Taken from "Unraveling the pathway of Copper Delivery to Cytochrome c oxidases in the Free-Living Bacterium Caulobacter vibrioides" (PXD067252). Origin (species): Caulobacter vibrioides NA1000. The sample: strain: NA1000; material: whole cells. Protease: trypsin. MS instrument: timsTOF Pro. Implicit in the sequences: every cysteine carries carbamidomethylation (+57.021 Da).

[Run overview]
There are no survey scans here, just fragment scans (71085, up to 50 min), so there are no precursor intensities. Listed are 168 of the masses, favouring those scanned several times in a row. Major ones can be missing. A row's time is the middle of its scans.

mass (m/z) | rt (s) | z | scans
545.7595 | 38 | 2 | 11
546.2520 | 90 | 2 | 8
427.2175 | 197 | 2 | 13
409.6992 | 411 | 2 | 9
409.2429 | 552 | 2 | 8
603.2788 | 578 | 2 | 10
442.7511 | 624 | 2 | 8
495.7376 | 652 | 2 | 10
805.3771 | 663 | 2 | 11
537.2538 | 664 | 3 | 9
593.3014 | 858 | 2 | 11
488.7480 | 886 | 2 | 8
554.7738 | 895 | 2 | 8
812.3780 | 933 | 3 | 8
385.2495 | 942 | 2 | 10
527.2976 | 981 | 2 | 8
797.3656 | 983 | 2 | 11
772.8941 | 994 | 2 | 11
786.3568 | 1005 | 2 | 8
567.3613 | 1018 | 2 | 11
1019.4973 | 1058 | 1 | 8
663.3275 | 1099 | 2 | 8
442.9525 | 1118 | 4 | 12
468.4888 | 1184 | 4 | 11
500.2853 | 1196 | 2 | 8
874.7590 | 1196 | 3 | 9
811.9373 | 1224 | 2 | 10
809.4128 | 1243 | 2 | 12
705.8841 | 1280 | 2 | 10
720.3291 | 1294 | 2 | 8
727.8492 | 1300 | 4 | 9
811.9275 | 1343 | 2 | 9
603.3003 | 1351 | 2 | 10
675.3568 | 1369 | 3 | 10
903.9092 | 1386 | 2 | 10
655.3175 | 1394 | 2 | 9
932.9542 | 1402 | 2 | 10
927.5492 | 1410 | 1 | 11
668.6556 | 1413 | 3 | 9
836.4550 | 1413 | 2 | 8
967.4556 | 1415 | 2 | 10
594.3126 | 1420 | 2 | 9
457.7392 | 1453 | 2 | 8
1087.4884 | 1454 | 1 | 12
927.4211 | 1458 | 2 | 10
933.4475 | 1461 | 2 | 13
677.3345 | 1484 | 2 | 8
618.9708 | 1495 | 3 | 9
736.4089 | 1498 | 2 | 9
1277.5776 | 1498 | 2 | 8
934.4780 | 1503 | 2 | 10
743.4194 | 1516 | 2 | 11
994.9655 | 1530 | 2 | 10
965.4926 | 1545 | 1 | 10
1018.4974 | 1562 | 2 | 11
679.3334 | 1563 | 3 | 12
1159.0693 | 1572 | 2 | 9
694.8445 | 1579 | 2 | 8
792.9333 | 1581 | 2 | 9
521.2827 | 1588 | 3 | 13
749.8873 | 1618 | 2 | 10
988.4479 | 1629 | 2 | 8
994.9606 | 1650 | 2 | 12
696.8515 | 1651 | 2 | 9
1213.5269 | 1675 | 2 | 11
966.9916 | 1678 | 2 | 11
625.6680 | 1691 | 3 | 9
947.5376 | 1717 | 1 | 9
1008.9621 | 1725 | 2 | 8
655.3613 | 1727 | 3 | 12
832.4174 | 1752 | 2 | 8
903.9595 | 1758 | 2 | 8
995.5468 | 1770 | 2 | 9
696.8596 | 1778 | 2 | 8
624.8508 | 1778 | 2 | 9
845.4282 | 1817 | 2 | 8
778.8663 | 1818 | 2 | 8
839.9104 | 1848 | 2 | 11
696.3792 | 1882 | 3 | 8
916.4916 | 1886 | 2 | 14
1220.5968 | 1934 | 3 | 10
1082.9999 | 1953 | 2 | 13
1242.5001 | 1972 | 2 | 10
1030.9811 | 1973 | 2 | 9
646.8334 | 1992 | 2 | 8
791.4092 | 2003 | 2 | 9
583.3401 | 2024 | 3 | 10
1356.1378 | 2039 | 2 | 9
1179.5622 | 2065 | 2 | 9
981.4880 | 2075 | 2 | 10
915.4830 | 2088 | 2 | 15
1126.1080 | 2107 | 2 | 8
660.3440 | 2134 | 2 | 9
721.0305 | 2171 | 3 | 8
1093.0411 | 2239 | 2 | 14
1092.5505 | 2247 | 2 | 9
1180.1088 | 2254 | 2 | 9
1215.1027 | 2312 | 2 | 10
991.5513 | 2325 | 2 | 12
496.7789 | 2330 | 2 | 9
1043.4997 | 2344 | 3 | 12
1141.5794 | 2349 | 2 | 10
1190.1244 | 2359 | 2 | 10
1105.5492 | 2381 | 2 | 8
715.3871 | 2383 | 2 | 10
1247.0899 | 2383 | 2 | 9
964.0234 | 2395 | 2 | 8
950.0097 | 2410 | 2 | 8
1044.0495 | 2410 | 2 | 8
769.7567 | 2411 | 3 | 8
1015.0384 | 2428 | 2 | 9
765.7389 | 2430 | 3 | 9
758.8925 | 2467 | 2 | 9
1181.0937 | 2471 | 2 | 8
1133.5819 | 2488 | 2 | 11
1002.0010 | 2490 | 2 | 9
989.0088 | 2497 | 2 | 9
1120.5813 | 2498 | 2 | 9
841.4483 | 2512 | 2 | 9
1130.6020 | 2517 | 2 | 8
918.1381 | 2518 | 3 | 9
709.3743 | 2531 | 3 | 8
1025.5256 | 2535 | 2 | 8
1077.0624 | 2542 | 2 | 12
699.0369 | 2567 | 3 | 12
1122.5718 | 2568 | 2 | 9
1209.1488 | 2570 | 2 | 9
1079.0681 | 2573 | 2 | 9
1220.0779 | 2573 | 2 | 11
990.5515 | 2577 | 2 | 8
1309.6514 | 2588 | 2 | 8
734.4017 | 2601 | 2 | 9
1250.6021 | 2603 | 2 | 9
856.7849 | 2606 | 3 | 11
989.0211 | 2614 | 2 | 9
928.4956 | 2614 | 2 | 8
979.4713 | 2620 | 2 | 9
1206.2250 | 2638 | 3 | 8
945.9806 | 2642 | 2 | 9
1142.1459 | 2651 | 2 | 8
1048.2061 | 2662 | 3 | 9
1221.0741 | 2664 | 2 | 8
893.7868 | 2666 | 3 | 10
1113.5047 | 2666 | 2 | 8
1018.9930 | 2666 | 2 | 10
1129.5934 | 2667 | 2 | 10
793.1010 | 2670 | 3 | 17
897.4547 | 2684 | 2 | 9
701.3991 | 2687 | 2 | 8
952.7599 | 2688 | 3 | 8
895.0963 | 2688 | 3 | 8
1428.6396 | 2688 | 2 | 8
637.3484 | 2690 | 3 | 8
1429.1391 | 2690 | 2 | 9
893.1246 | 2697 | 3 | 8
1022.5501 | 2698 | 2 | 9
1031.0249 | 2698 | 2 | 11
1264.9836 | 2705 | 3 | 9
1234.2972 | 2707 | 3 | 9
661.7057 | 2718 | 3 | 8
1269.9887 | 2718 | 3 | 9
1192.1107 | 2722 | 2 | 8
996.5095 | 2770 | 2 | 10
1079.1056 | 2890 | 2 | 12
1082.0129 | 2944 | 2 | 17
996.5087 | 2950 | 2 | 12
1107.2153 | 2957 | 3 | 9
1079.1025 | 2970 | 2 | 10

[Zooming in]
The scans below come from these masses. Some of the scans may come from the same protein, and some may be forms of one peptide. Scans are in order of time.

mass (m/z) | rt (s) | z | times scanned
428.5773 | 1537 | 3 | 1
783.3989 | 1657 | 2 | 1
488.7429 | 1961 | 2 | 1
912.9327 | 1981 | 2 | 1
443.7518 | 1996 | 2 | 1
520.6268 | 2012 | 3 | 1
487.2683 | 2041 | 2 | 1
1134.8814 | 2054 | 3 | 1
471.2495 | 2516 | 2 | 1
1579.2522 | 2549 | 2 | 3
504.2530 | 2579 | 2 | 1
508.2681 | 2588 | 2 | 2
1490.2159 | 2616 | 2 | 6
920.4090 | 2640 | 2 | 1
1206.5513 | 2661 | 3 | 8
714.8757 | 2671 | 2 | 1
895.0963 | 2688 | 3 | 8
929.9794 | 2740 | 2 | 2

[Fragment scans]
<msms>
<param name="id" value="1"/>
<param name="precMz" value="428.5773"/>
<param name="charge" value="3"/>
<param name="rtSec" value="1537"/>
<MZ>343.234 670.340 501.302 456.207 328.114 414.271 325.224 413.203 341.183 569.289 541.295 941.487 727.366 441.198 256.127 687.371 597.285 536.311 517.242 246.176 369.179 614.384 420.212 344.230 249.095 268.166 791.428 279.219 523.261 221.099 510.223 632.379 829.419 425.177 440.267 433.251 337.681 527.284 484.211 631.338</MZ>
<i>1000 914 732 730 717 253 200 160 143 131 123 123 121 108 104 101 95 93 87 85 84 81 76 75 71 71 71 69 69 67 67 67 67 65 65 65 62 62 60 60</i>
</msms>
Peak assignments: 343.23 is b_3 | 670.34 is b_6 | 501.30 is y_5 | 456.21 is int. KPDD | 328.11 is int. PDD | 414.27 is y_4 | 325.22 is b_3-18 | 341.18 is int. KPD | 941.49 is b_9 | 441.20 is int. PDDI | 256.13 is int. SAP | 246.18 is y_2 | 614.38 is y_6 | 268.17 is int. APV
Candidates:
1. TIKPDDISAPVK | high
Source protein: TonB-dependent receptor (CCNA_02910, A0A0H3CBS1)

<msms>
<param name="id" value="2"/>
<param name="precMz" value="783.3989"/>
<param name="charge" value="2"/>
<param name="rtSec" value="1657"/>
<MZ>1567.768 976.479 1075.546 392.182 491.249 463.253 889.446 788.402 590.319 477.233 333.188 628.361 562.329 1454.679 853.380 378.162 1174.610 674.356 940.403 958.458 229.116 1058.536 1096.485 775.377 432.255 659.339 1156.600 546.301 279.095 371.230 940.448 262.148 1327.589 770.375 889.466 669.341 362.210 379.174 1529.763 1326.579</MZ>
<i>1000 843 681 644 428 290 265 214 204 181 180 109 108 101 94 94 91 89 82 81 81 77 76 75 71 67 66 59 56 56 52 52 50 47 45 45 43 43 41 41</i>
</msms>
Peak assignments: 976.48 is y_9 | 1075.55 is y_10 | 392.18 is b_3 | 491.25 is b_4 | 463.25 is a_4 | 889.45 is y_8 | 788.40 is y_7 | 590.32 is b_5 | 477.23 is int. DYVV | 333.19 is y_3 | 378.16 is int. DYV | 1174.61 is y_11 | 674.36 is y_6 | 958.46 is y_9-18 | 229.12 is b_2 | 1058.54 is y_10-17 | 432.26 is y_4 | 659.34 is b_6-18 | 1156.60 is y_11-18 | 546.30 is y_5 | 279.10 is int. DY | 262.15 is y_2 | 770.38 is y_7-18 | 669.34 is y_12^2+
Candidates:
1. IDYVVSTNQNVASR | high
Source protein: TonB-dependent receptor (CCNA_02910, A0A0H3CBS1)

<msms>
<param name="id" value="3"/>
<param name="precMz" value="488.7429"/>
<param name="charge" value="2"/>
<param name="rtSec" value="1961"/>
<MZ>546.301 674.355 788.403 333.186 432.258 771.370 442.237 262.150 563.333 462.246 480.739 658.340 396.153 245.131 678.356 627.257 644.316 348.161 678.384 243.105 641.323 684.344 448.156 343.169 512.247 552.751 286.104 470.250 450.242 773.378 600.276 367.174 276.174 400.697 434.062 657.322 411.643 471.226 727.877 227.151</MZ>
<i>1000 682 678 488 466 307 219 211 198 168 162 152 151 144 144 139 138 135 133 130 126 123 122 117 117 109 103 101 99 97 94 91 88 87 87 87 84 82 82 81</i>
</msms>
Against scan 2, this peptide measures about 589.31 Da lighter. Recurring here: that scan's y_2, y_3, y_4, y_5, y_6 and y_7.
Peak assignments: 546.30 is y_5 | 674.36 is y_6 | 788.40 is y_7 | 333.19 is y_3 | 432.26 is y_4 | 771.37 is y_7-17 | 262.15 is y_2 | 286.10 is b_3-17 | 657.32 is y_6-17
Candidates:
1. STNQNVASR | high
Source protein: TonB-dependent receptor (CCNA_02910, A0A0H3CBS1)

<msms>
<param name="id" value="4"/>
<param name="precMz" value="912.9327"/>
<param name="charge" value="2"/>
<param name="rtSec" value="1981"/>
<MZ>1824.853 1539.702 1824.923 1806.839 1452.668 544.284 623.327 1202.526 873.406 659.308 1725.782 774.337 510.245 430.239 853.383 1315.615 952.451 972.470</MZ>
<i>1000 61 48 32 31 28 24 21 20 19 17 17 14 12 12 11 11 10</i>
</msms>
Peak assignments: 1824.85 is precursor | 1539.70 is y_14 | 1452.67 is y_13 | 544.28 is y_5 | 623.33 is b_5 | 1202.53 is y_11 | 873.41 is y_8 | 659.31 is y_6 | 1725.78 is y_15 | 774.34 is y_7 | 510.25 is b_4 | 430.24 is y_4 | 853.38 is b_7 | 1315.62 is y_12 | 952.45 is b_8 | 972.47 is y_9
Candidates:
1. VWSHLDDVVDDNPASR | high
Source protein: TonB-dependent receptor (CCNA_02910, A0A0H3CBS1)

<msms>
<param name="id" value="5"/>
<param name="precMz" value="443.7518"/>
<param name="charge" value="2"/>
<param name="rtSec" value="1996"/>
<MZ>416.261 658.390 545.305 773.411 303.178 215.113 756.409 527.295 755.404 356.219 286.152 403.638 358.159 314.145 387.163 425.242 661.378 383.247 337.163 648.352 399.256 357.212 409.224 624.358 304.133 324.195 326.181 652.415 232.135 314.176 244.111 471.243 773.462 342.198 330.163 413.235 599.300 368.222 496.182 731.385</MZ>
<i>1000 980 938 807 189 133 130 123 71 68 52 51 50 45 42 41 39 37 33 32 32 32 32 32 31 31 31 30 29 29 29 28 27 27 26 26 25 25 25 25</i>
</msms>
Peak assignments: 416.26 is y_4 | 658.39 is y_6 | 545.31 is y_5 | 773.41 is y_7 | 303.18 is y_3 | 215.11 is y_2-17 | 527.30 is y_5-18 | 755.40 is y_7-18 | 356.22 is int. LEL | 286.15 is y_3-17 | 358.16 is int. DLE | 324.20 is b_3-18 | 471.24 is b_4 | 342.20 is b_3
Candidates:
1. LDLELAGR | high
Source protein: TonB-dependent receptor (CCNA_02910, A0A0H3CBS1)

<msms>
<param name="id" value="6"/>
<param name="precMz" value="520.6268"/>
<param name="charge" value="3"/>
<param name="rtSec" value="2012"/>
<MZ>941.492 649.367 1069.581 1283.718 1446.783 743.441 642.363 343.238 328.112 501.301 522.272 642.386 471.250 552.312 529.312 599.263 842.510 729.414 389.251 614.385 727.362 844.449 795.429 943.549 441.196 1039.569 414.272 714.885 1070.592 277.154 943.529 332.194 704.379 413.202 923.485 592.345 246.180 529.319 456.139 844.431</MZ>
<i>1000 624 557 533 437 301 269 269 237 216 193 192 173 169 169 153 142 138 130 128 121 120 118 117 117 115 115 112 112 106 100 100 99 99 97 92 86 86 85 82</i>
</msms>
Against scan 1, this peptide measures about 276.15 Da heavier. The peaks in common include scan 1's y_2, y_4, y_5 and y_6.
Peak assignments: 941.49 is y_9 | 1069.58 is y_10 | 1283.72 is y_12 | 1446.78 is y_13 | 642.36 is y_12^2+ | 343.24 is y_3 | 328.11 is int. PDD | 501.30 is y_5 | 471.25 is y_9^2+ | 599.26 is int. PDDISA | 729.41 is y_7 | 614.39 is y_6 | 844.45 is y_8 | 441.20 is int. PDDI | 414.27 is y_4 | 714.89 is y_13-18^2+ | 1070.59 is y_10 M+1 | 277.15 is b_2 | 923.49 is y_9-18 | 246.18 is y_2
Candidates:
1. LYTIKPDDISAPVK | high
Source protein: TonB-dependent receptor (CCNA_02910, A0A0H3CBS1)

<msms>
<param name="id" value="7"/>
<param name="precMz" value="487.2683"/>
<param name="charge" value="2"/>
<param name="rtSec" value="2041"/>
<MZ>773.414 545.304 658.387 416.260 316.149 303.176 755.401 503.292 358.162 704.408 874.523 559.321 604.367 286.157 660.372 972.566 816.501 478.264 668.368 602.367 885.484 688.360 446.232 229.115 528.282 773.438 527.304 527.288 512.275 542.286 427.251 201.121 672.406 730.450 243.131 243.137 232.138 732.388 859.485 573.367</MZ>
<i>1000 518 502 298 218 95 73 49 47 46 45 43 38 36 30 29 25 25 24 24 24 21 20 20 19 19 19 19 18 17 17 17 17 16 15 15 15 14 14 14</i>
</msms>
Compared with scan 5, this peptide measures about 87.03 Da heavier. Shared peaks include scan 5's y_3, y_4, y_5, y_6 and y_7.
Peak assignments: 773.41 is y_7 | 545.30 is y_5 | 658.39 is y_6 | 416.26 is y_4 | 316.15 is b_3 | 303.18 is y_3 | 755.40 is y_7-18 | 358.16 is int. DLE | 478.26 is precursor-18^2+ | 229.12 is int. LD | 528.28 is y_5-17 | 527.29 is y_5-18 | 427.25 is int. LELA | 201.12 is b_2 | 243.13 is int. LE | 232.14 is y_2
Candidates:
1. SLDLELAGR | high
Source protein: TonB-dependent receptor (CCNA_02910, A0A0H3CBS1)

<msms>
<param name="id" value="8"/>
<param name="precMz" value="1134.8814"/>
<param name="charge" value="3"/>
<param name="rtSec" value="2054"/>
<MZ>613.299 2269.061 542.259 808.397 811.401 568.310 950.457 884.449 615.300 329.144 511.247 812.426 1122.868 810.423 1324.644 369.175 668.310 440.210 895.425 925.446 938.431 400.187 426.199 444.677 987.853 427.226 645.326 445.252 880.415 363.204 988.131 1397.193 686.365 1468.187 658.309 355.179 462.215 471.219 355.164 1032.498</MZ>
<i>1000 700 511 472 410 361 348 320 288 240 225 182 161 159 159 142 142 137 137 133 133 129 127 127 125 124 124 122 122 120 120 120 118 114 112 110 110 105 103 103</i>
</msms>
Peak assignments: none
Candidates: unknown

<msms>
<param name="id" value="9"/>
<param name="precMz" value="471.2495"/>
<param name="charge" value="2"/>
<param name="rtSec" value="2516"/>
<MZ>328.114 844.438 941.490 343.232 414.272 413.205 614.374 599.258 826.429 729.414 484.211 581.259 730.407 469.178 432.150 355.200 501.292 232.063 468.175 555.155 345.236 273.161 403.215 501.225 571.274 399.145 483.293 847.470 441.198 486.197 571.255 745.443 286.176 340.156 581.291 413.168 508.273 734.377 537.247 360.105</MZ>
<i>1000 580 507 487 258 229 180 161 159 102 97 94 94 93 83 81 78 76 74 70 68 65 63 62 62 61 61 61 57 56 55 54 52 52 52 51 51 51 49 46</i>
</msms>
Compared with scan 1, the neutral mass is about 342.23 Da lighter. The peaks in common include scan 1's y_4. Shifted by that mass: that scan's b_6 to 328.11 (b_3 here), b_9 to 599.26 (b_6 here).
Peak assignments: 328.11 is b_3 | 844.44 is y_8 | 941.49 is precursor | 343.23 is y_3 | 414.27 is y_4 | 413.21 is a_4 | 599.26 is b_6 | 826.43 is y_8-18 | 729.41 is y_7 | 581.26 is b_6-18 | 355.20 is int. SAPV | 571.27 is a_6 | 483.29 is y_5-18 | 441.20 is b_4
Candidates:
1. PDDISAPVK | high
Source protein: TonB-dependent receptor (CCNA_02910, A0A0H3CBS1)

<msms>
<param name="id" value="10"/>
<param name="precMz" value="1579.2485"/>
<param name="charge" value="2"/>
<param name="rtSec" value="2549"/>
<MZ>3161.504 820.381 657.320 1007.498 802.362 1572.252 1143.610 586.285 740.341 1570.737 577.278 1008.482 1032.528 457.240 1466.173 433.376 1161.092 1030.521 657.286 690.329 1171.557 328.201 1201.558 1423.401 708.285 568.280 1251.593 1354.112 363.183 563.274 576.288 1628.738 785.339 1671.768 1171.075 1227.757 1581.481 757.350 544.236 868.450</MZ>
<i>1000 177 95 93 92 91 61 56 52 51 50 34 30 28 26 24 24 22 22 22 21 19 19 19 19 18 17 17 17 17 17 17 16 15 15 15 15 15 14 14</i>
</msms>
Peak assignments: 820.38 is b_7 | 657.32 is b_6 | 1007.50 is y_9 | 1143.61 is b_10 | 586.29 is b_5 | 740.34 is y_6 | 1570.74 is precursor-17^2+ | 577.28 is y_5 | 457.24 is b_4 | 1030.52 is b_9 | 363.18 is y_3 | 1628.74 is y_15
Candidates:
1. NLTQEAYPILGGNASP(+15.99)SNSGYPAVYDVMGR | fairly high
Source protein: TonB-dependent receptor (CCNA_02910, A0A0H3CBS1)

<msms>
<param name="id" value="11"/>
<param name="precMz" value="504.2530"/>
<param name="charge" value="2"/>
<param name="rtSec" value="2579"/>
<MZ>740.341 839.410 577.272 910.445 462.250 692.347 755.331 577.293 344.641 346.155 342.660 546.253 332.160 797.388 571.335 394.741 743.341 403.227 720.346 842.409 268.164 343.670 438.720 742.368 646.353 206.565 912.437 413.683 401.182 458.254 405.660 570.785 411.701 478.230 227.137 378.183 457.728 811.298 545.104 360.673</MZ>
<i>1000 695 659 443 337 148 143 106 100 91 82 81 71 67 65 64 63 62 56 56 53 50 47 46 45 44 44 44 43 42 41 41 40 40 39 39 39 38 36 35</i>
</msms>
Peak assignments: 740.34 is y_6 | 839.41 is y_7 | 577.27 is y_5 | 910.45 is y_8 | 462.25 is y_4 | 346.16 is y_3-17 | 546.25 is b_5 | 268.16 is b_3 | 411.70 is y_7-17^2+
Candidates:
1. PAVYDVMGR | high
Source protein: TonB-dependent receptor (CCNA_02910, A0A0H3CBS1)

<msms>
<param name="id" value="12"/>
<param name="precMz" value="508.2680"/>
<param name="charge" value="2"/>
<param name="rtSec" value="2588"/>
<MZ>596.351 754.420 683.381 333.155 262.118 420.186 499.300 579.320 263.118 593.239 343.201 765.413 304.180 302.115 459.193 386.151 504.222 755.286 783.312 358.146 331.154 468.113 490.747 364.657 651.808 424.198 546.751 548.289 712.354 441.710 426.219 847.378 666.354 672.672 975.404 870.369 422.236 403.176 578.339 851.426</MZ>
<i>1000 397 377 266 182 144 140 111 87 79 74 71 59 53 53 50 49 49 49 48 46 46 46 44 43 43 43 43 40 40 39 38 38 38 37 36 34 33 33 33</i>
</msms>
Peak assignments: 596.35 is y_6 | 754.42 is y_8 | 683.38 is y_7 | 333.16 is b_3 | 262.12 is b_2 | 420.19 is b_4 | 499.30 is y_5 | 579.32 is y_6-17 | 426.22 is y_9-17^2+ | 666.35 is y_7-17 | 422.24 is int. PPVAG | 851.43 is y_9-17
Candidates:
1. FNASPPVAGR | fairly high
Source protein: TonB-dependent receptor (CCNA_02910, A0A0H3CBS1)

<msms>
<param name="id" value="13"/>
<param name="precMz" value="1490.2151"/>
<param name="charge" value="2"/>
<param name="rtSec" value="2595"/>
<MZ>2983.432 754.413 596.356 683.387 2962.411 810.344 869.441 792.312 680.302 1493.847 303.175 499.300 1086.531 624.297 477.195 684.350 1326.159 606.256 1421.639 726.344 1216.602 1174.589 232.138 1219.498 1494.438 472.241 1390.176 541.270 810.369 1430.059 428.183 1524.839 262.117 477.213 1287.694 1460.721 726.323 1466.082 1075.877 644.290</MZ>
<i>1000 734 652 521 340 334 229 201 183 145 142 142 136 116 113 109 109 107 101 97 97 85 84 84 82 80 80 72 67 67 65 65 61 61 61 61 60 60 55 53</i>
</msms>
Against scan 12, the neutral mass is about 1963.89 Da heavier. The peaks in common include scan 12's y_5, y_6, y_7 and y_8.
Peak assignments: 754.41 is y_8 | 596.36 is y_6 | 683.39 is y_7 | 869.44 is y_9 | 792.31 is b_7-17 | 303.18 is y_3 | 499.30 is y_5 | 477.20 is b_4 | 1216.60 is y_24^2+ | 1174.59 is y_12 | 232.14 is y_2 | 1219.50 is b_11-17 | 1390.18 is y_27^2+ | 262.12 is int. FN | 1287.69 is y_13
Candidates:
1. AEEFAFNPSQDLATGNLTGFN(+0.98)ASPPVAGR | fairly high
Source protein: TonB-dependent receptor (CCNA_02910, A0A0H3CBS1)

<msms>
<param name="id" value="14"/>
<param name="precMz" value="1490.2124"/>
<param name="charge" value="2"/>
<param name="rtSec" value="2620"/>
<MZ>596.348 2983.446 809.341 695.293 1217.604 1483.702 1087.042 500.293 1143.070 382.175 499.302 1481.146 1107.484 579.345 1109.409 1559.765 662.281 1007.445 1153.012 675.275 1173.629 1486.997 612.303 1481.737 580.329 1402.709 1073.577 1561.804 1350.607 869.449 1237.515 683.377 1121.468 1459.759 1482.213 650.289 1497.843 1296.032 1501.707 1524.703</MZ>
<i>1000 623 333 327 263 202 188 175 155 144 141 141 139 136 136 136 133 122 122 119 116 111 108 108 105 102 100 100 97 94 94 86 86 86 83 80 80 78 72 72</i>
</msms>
The same precursor as scan 13 and at about the same time. The peaks in common include scan 13's y_5, y_6, y_7 and y_9.
Peak assignments: 596.35 is y_6 | 809.34 is b_7 | 695.29 is b_6 | 1143.07 is y_23^2+ | 499.30 is y_5 | 1559.77 is y_16 | 869.45 is y_9 | 683.38 is y_7 | 1121.47 is b_10
Candidates:
1. AEEFAFNPSQDLATGNLTGFN(+0.98)ASPPVAGR | medium
2. AEEFAFNPSQDLATGN(+0.98)LTGFNASPPVAGR | very low
Source protein: TonB-dependent receptor (CCNA_02910, A0A0H3CBS1)

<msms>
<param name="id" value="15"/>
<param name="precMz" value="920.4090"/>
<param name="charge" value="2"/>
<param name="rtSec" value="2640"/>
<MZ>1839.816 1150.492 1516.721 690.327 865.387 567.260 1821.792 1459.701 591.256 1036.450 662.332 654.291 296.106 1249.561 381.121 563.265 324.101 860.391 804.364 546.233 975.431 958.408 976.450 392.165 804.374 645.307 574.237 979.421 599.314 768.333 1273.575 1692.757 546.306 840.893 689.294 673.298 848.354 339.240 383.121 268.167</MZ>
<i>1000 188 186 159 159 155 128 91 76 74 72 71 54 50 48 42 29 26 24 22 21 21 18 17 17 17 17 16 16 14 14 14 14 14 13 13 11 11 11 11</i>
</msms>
Peak assignments: 1839.82 is precursor | 1150.49 is y_10 | 1516.72 is y_14 | 690.33 is b_6 | 865.39 is y_7 | 567.26 is y_4 | 1459.70 is y_13 | 591.26 is b_5 | 1036.45 is y_9 | 662.33 is a_6 | 654.29 is y_5 | 296.11 is a_2 | 1249.56 is y_11 | 381.12 is b_3 | 563.27 is a_5 | 324.10 is b_2 | 975.43 is b_9 | 958.41 is b_9-17 | 804.37 is b_7 | 979.42 is y_8 | 768.33 is y_6 | 848.35 is y_7-17 | 268.17 is int. GPL
Candidates:
1. CYGPLVNGNPNSPYCK | high
Source protein: TonB-dependent receptor (CCNA_02910, A0A0H3CBS1)

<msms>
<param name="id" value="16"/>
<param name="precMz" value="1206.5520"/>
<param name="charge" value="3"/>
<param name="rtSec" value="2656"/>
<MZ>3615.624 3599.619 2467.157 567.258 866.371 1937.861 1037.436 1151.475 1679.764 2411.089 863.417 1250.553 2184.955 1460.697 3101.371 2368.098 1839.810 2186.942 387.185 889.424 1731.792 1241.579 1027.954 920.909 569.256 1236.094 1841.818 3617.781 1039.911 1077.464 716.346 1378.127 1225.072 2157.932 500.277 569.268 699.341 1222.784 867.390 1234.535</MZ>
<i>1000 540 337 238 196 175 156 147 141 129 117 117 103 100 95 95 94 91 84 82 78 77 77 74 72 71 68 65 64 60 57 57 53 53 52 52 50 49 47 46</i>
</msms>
Peak assignments: 2467.16 is b_24 | 567.26 is y_4 | 866.37 is y_7 | 1937.86 is b_19 | 1037.44 is y_9 | 1151.48 is y_10 | 863.42 is b_8 | 1250.55 is y_11 | 2184.96 is y_19 | 1460.70 is y_13 | 3101.37 is y_29-17 | 2368.10 is b_23 | 387.19 is b_4 | 920.91 is y_16^2+ | 716.35 is b_7 | 1378.13 is y_26^2+ | 2157.93 is b_21 | 500.28 is b_5
Candidates:
1. VTDAIDTFGGGTANLMNVCYGPLVNGNPN(+0.98)SPYCK | fairly high
Source protein: TonB-dependent receptor (CCNA_02910, A0A0H3CBS1)

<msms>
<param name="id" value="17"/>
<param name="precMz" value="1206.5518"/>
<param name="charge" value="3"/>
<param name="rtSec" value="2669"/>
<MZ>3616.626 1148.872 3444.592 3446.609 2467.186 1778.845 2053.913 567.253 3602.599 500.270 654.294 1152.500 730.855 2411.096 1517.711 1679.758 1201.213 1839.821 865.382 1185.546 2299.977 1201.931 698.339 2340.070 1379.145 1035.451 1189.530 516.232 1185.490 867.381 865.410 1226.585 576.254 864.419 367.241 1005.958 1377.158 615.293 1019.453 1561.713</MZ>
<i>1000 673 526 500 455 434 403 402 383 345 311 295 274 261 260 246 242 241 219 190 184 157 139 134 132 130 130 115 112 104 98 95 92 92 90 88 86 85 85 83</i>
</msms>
The same precursor as scan 16 and at about the same time. A modification may sit on another residue here, which would move the fragments between the two sites. Shared peaks include scan 16's b_5, b_24 and y_4.
Peak assignments: 2467.19 is b_24 | 2053.91 is y_18 | 567.25 is y_4 | 500.27 is b_5 | 654.29 is y_5 | 730.86 is y_13^2+ | 1517.71 is y_14 | 865.38 is y_7 | 698.34 is b_7-18 | 576.25 is y_10^2+ | 615.29 is b_6
Candidates:
1. VTDAIDTFGGGTANLMNVCYGPLVN(+0.98)GNPNSPYCK | medium
2. VTDAIDTFGGGTANLMNVCYGPLVNGN(+0.98)PNSPYCK | very low
Source protein: TonB-dependent receptor (CCNA_02910, A0A0H3CBS1)

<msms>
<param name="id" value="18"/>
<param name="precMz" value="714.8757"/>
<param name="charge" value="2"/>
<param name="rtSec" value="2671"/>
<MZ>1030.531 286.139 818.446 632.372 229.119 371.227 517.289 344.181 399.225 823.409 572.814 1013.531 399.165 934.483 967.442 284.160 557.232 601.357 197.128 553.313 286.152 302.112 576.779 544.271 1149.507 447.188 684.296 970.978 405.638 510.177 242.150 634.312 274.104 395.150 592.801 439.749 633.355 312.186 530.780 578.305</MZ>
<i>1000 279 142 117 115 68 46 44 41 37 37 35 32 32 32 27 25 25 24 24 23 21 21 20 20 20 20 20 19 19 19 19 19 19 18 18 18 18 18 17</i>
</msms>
Peak assignments: 1030.53 is y_9 | 286.14 is b_3 | 818.45 is y_7 | 632.37 is y_6 | 229.12 is b_2 | 371.23 is a_4 | 399.23 is b_4 | 399.17 is int. PDW | 557.23 is int. PDWGT | 302.11 is int. DW
Candidates:
1. DLGLPDWGTLSVR | fairly high
Source protein: TonB-dependent receptor (CCNA_02910, A0A0H3CBS1)

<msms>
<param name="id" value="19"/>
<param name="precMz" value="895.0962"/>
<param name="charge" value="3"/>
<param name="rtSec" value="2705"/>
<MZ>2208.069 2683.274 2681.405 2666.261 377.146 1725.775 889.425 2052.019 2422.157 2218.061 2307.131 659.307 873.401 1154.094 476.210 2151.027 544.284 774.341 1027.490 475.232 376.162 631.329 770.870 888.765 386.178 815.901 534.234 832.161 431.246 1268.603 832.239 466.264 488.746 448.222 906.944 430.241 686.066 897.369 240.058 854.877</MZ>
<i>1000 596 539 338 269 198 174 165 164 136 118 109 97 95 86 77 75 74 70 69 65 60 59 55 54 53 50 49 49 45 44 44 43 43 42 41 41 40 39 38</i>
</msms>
Peak assignments: 2208.07 is y_20 | 2683.27 is precursor | 377.15 is b_3 | 1725.78 is y_15 | 889.43 is precursor-17^3+ | 2052.02 is y_18 | 2422.16 is b_22 | 2307.13 is y_21 | 659.31 is y_6 | 873.40 is y_8 | 1154.09 is y_21^2+ | 476.21 is b_4 | 2151.03 is y_19 | 544.28 is y_5 | 774.34 is y_7 | 1268.60 is y_23^2+ | 448.22 is a_4 | 430.24 is y_4 | 854.88 is y_15-17^2+
Candidates:
1. FN(+0.98)NVGVNLVWSHLDDVVDDNPASR | low
2. FNN(+0.98)VGVNLVWSHLDDVVDDNPASR | very low
3. FNNVGVN(+0.98)LVWSHLDDVVDDNPASR | very low
Source protein: TonB-dependent receptor (CCNA_02910, A0A0H3CBS1)

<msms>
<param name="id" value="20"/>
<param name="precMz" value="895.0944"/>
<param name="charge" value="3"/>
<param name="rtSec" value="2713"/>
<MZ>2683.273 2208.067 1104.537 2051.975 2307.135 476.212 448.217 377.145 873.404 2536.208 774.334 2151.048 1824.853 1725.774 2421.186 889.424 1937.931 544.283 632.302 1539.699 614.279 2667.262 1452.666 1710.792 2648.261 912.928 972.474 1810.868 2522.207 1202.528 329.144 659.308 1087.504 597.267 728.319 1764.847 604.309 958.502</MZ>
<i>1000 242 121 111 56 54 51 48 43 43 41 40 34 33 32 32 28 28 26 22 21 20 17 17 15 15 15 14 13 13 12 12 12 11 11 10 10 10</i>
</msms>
Compared with scan 4, this peptide measures about 858.41 Da heavier. Recurring here: that scan's y_6, y_7, y_8, y_9, y_11, y_13, y_14 and y_15. Shifted by that mass: that scan's b_8 to 1810.87 (b_16 here).
Peak assignments: 2683.27 is precursor | 2208.07 is y_20 | 1104.54 is y_20^2+ | 2051.98 is y_18 | 2307.14 is y_21 | 476.21 is b_4 | 448.22 is a_4 | 377.15 is b_3 | 873.40 is y_8 | 2536.21 is y_23 | 774.33 is y_7 | 2151.05 is y_19 | 1824.85 is y_16 | 1725.77 is y_15 | 2421.19 is y_22 | 889.42 is precursor-17^3+ | 1937.93 is y_17 | 544.28 is y_5 | 632.30 is b_6 | 1539.70 is y_14 | 1452.67 is y_13 | 912.93 is y_16^2+ | 972.47 is y_9 | 1810.87 is b_16 | 1202.53 is y_11 | 329.14 is int. N(+0.98)NV | 659.31 is y_6 | 1087.50 is y_10 | 604.31 is a_6 | 958.50 is b_9
Candidates:
1. FN(+0.98)NVGVNLVWSHLDDVVDDNPASR | low
2. FNN(+0.98)VGVNLVWSHLDDVVDDNPASR | very low
Source protein: TonB-dependent receptor (CCNA_02910, A0A0H3CBS1)

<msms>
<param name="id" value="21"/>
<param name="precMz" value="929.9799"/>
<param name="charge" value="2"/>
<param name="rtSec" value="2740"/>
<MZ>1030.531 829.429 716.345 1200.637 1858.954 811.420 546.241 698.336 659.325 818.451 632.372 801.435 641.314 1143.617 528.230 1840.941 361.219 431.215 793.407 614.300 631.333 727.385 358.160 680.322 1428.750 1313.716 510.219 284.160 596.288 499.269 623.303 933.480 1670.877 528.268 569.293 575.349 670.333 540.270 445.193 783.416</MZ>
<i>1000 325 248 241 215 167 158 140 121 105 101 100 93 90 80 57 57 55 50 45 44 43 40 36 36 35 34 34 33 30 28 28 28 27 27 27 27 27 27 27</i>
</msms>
Against scan 18, this peptide measures about 430.21 Da heavier. Recurring here: scan 18's y_6, y_7 and y_9. Moved by the same mass: that scan's b_2 to 659.33 (b_6 here), b_3 to 716.35 (b_7 here), b_4 to 829.43 (b_8 here).
Peak assignments: 1030.53 is y_9 | 829.43 is b_8 | 716.35 is b_7 | 1200.64 is y_11 | 1858.95 is precursor | 811.42 is b_8-18 | 546.24 is b_5 | 698.34 is b_7-18 | 659.33 is b_6 | 818.45 is y_7 | 632.37 is y_6 | 801.44 is a_8 | 641.31 is b_6-18 | 1143.62 is y_10 | 528.23 is b_5-18 | 361.22 is y_3 | 431.22 is b_4 | 631.33 is a_6 | 358.16 is int. LED | 1428.75 is y_13 | 1313.72 is y_12 | 284.16 is b_3-18 | 933.48 is y_8 | 1670.88 is y_15 | 575.35 is y_5 | 445.19 is int. SLED
Candidates:
1. TSLEDLGLPDWGTLSVR | high
Source protein: TonB-dependent receptor (CCNA_02910, A0A0H3CBS1)

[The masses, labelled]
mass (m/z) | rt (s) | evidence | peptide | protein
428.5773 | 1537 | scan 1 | TIKPDDISAPVK | TonB-dependent receptor (A0A0H3CBS1)
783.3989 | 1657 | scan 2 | IDYVVSTNQNVASR | TonB-dependent receptor (A0A0H3CBS1)
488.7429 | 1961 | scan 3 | STNQNVASR | TonB-dependent receptor (A0A0H3CBS1)
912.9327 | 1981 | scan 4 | VWSHLDDVVDDNPASR | TonB-dependent receptor (A0A0H3CBS1)
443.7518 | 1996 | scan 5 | LDLELAGR | TonB-dependent receptor (A0A0H3CBS1)
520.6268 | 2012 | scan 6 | LYTIKPDDISAPVK | TonB-dependent receptor (A0A0H3CBS1)
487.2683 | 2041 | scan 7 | SLDLELAGR | TonB-dependent receptor (A0A0H3CBS1)
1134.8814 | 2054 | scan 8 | unlabelled | -
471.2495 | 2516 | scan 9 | PDDISAPVK | TonB-dependent receptor (A0A0H3CBS1)
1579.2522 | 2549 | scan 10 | NLTQEAYPILGGNASP(+15.99)SNSGYPAVYDVMGR | TonB-dependent receptor (A0A0H3CBS1)
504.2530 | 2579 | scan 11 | PAVYDVMGR | TonB-dependent receptor (A0A0H3CBS1)
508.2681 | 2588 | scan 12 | FNASPPVAGR | TonB-dependent receptor (A0A0H3CBS1)
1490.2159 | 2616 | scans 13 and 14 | AEEFAFNPSQDLATGNLTGFN(+0.98)ASPPVAGR | TonB-dependent receptor (A0A0H3CBS1)
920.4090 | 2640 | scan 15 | CYGPLVNGNPNSPYCK | TonB-dependent receptor (A0A0H3CBS1)
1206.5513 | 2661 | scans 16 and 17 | VTDAIDTFGGGTANLMNVCYGPLVNGNPN(+0.98)SPYCK | TonB-dependent receptor (A0A0H3CBS1)
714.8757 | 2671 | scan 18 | DLGLPDWGTLSVR | TonB-dependent receptor (A0A0H3CBS1)
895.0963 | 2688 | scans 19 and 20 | FN(+0.98)NVGVNLVWSHLDDVVDDNPASR (site uncertain) | TonB-dependent receptor (A0A0H3CBS1)
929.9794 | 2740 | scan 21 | TSLEDLGLPDWGTLSVR | TonB-dependent receptor (A0A0H3CBS1)

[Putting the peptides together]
- Scans 1, 2, 3, 4, 5, 6, 7, 9, 10, 11, 12, 13, 14, 15, 16, 17, 18, 19, 20 and 21: 17 peptides of TonB-dependent receptor (CCNA_02910, A0A0H3CBS1). These scans cover residues 555-583, 606-614, 749-782, 792-805, 818-834, 842-855, 885-908 and 940-969 of its 979 residues.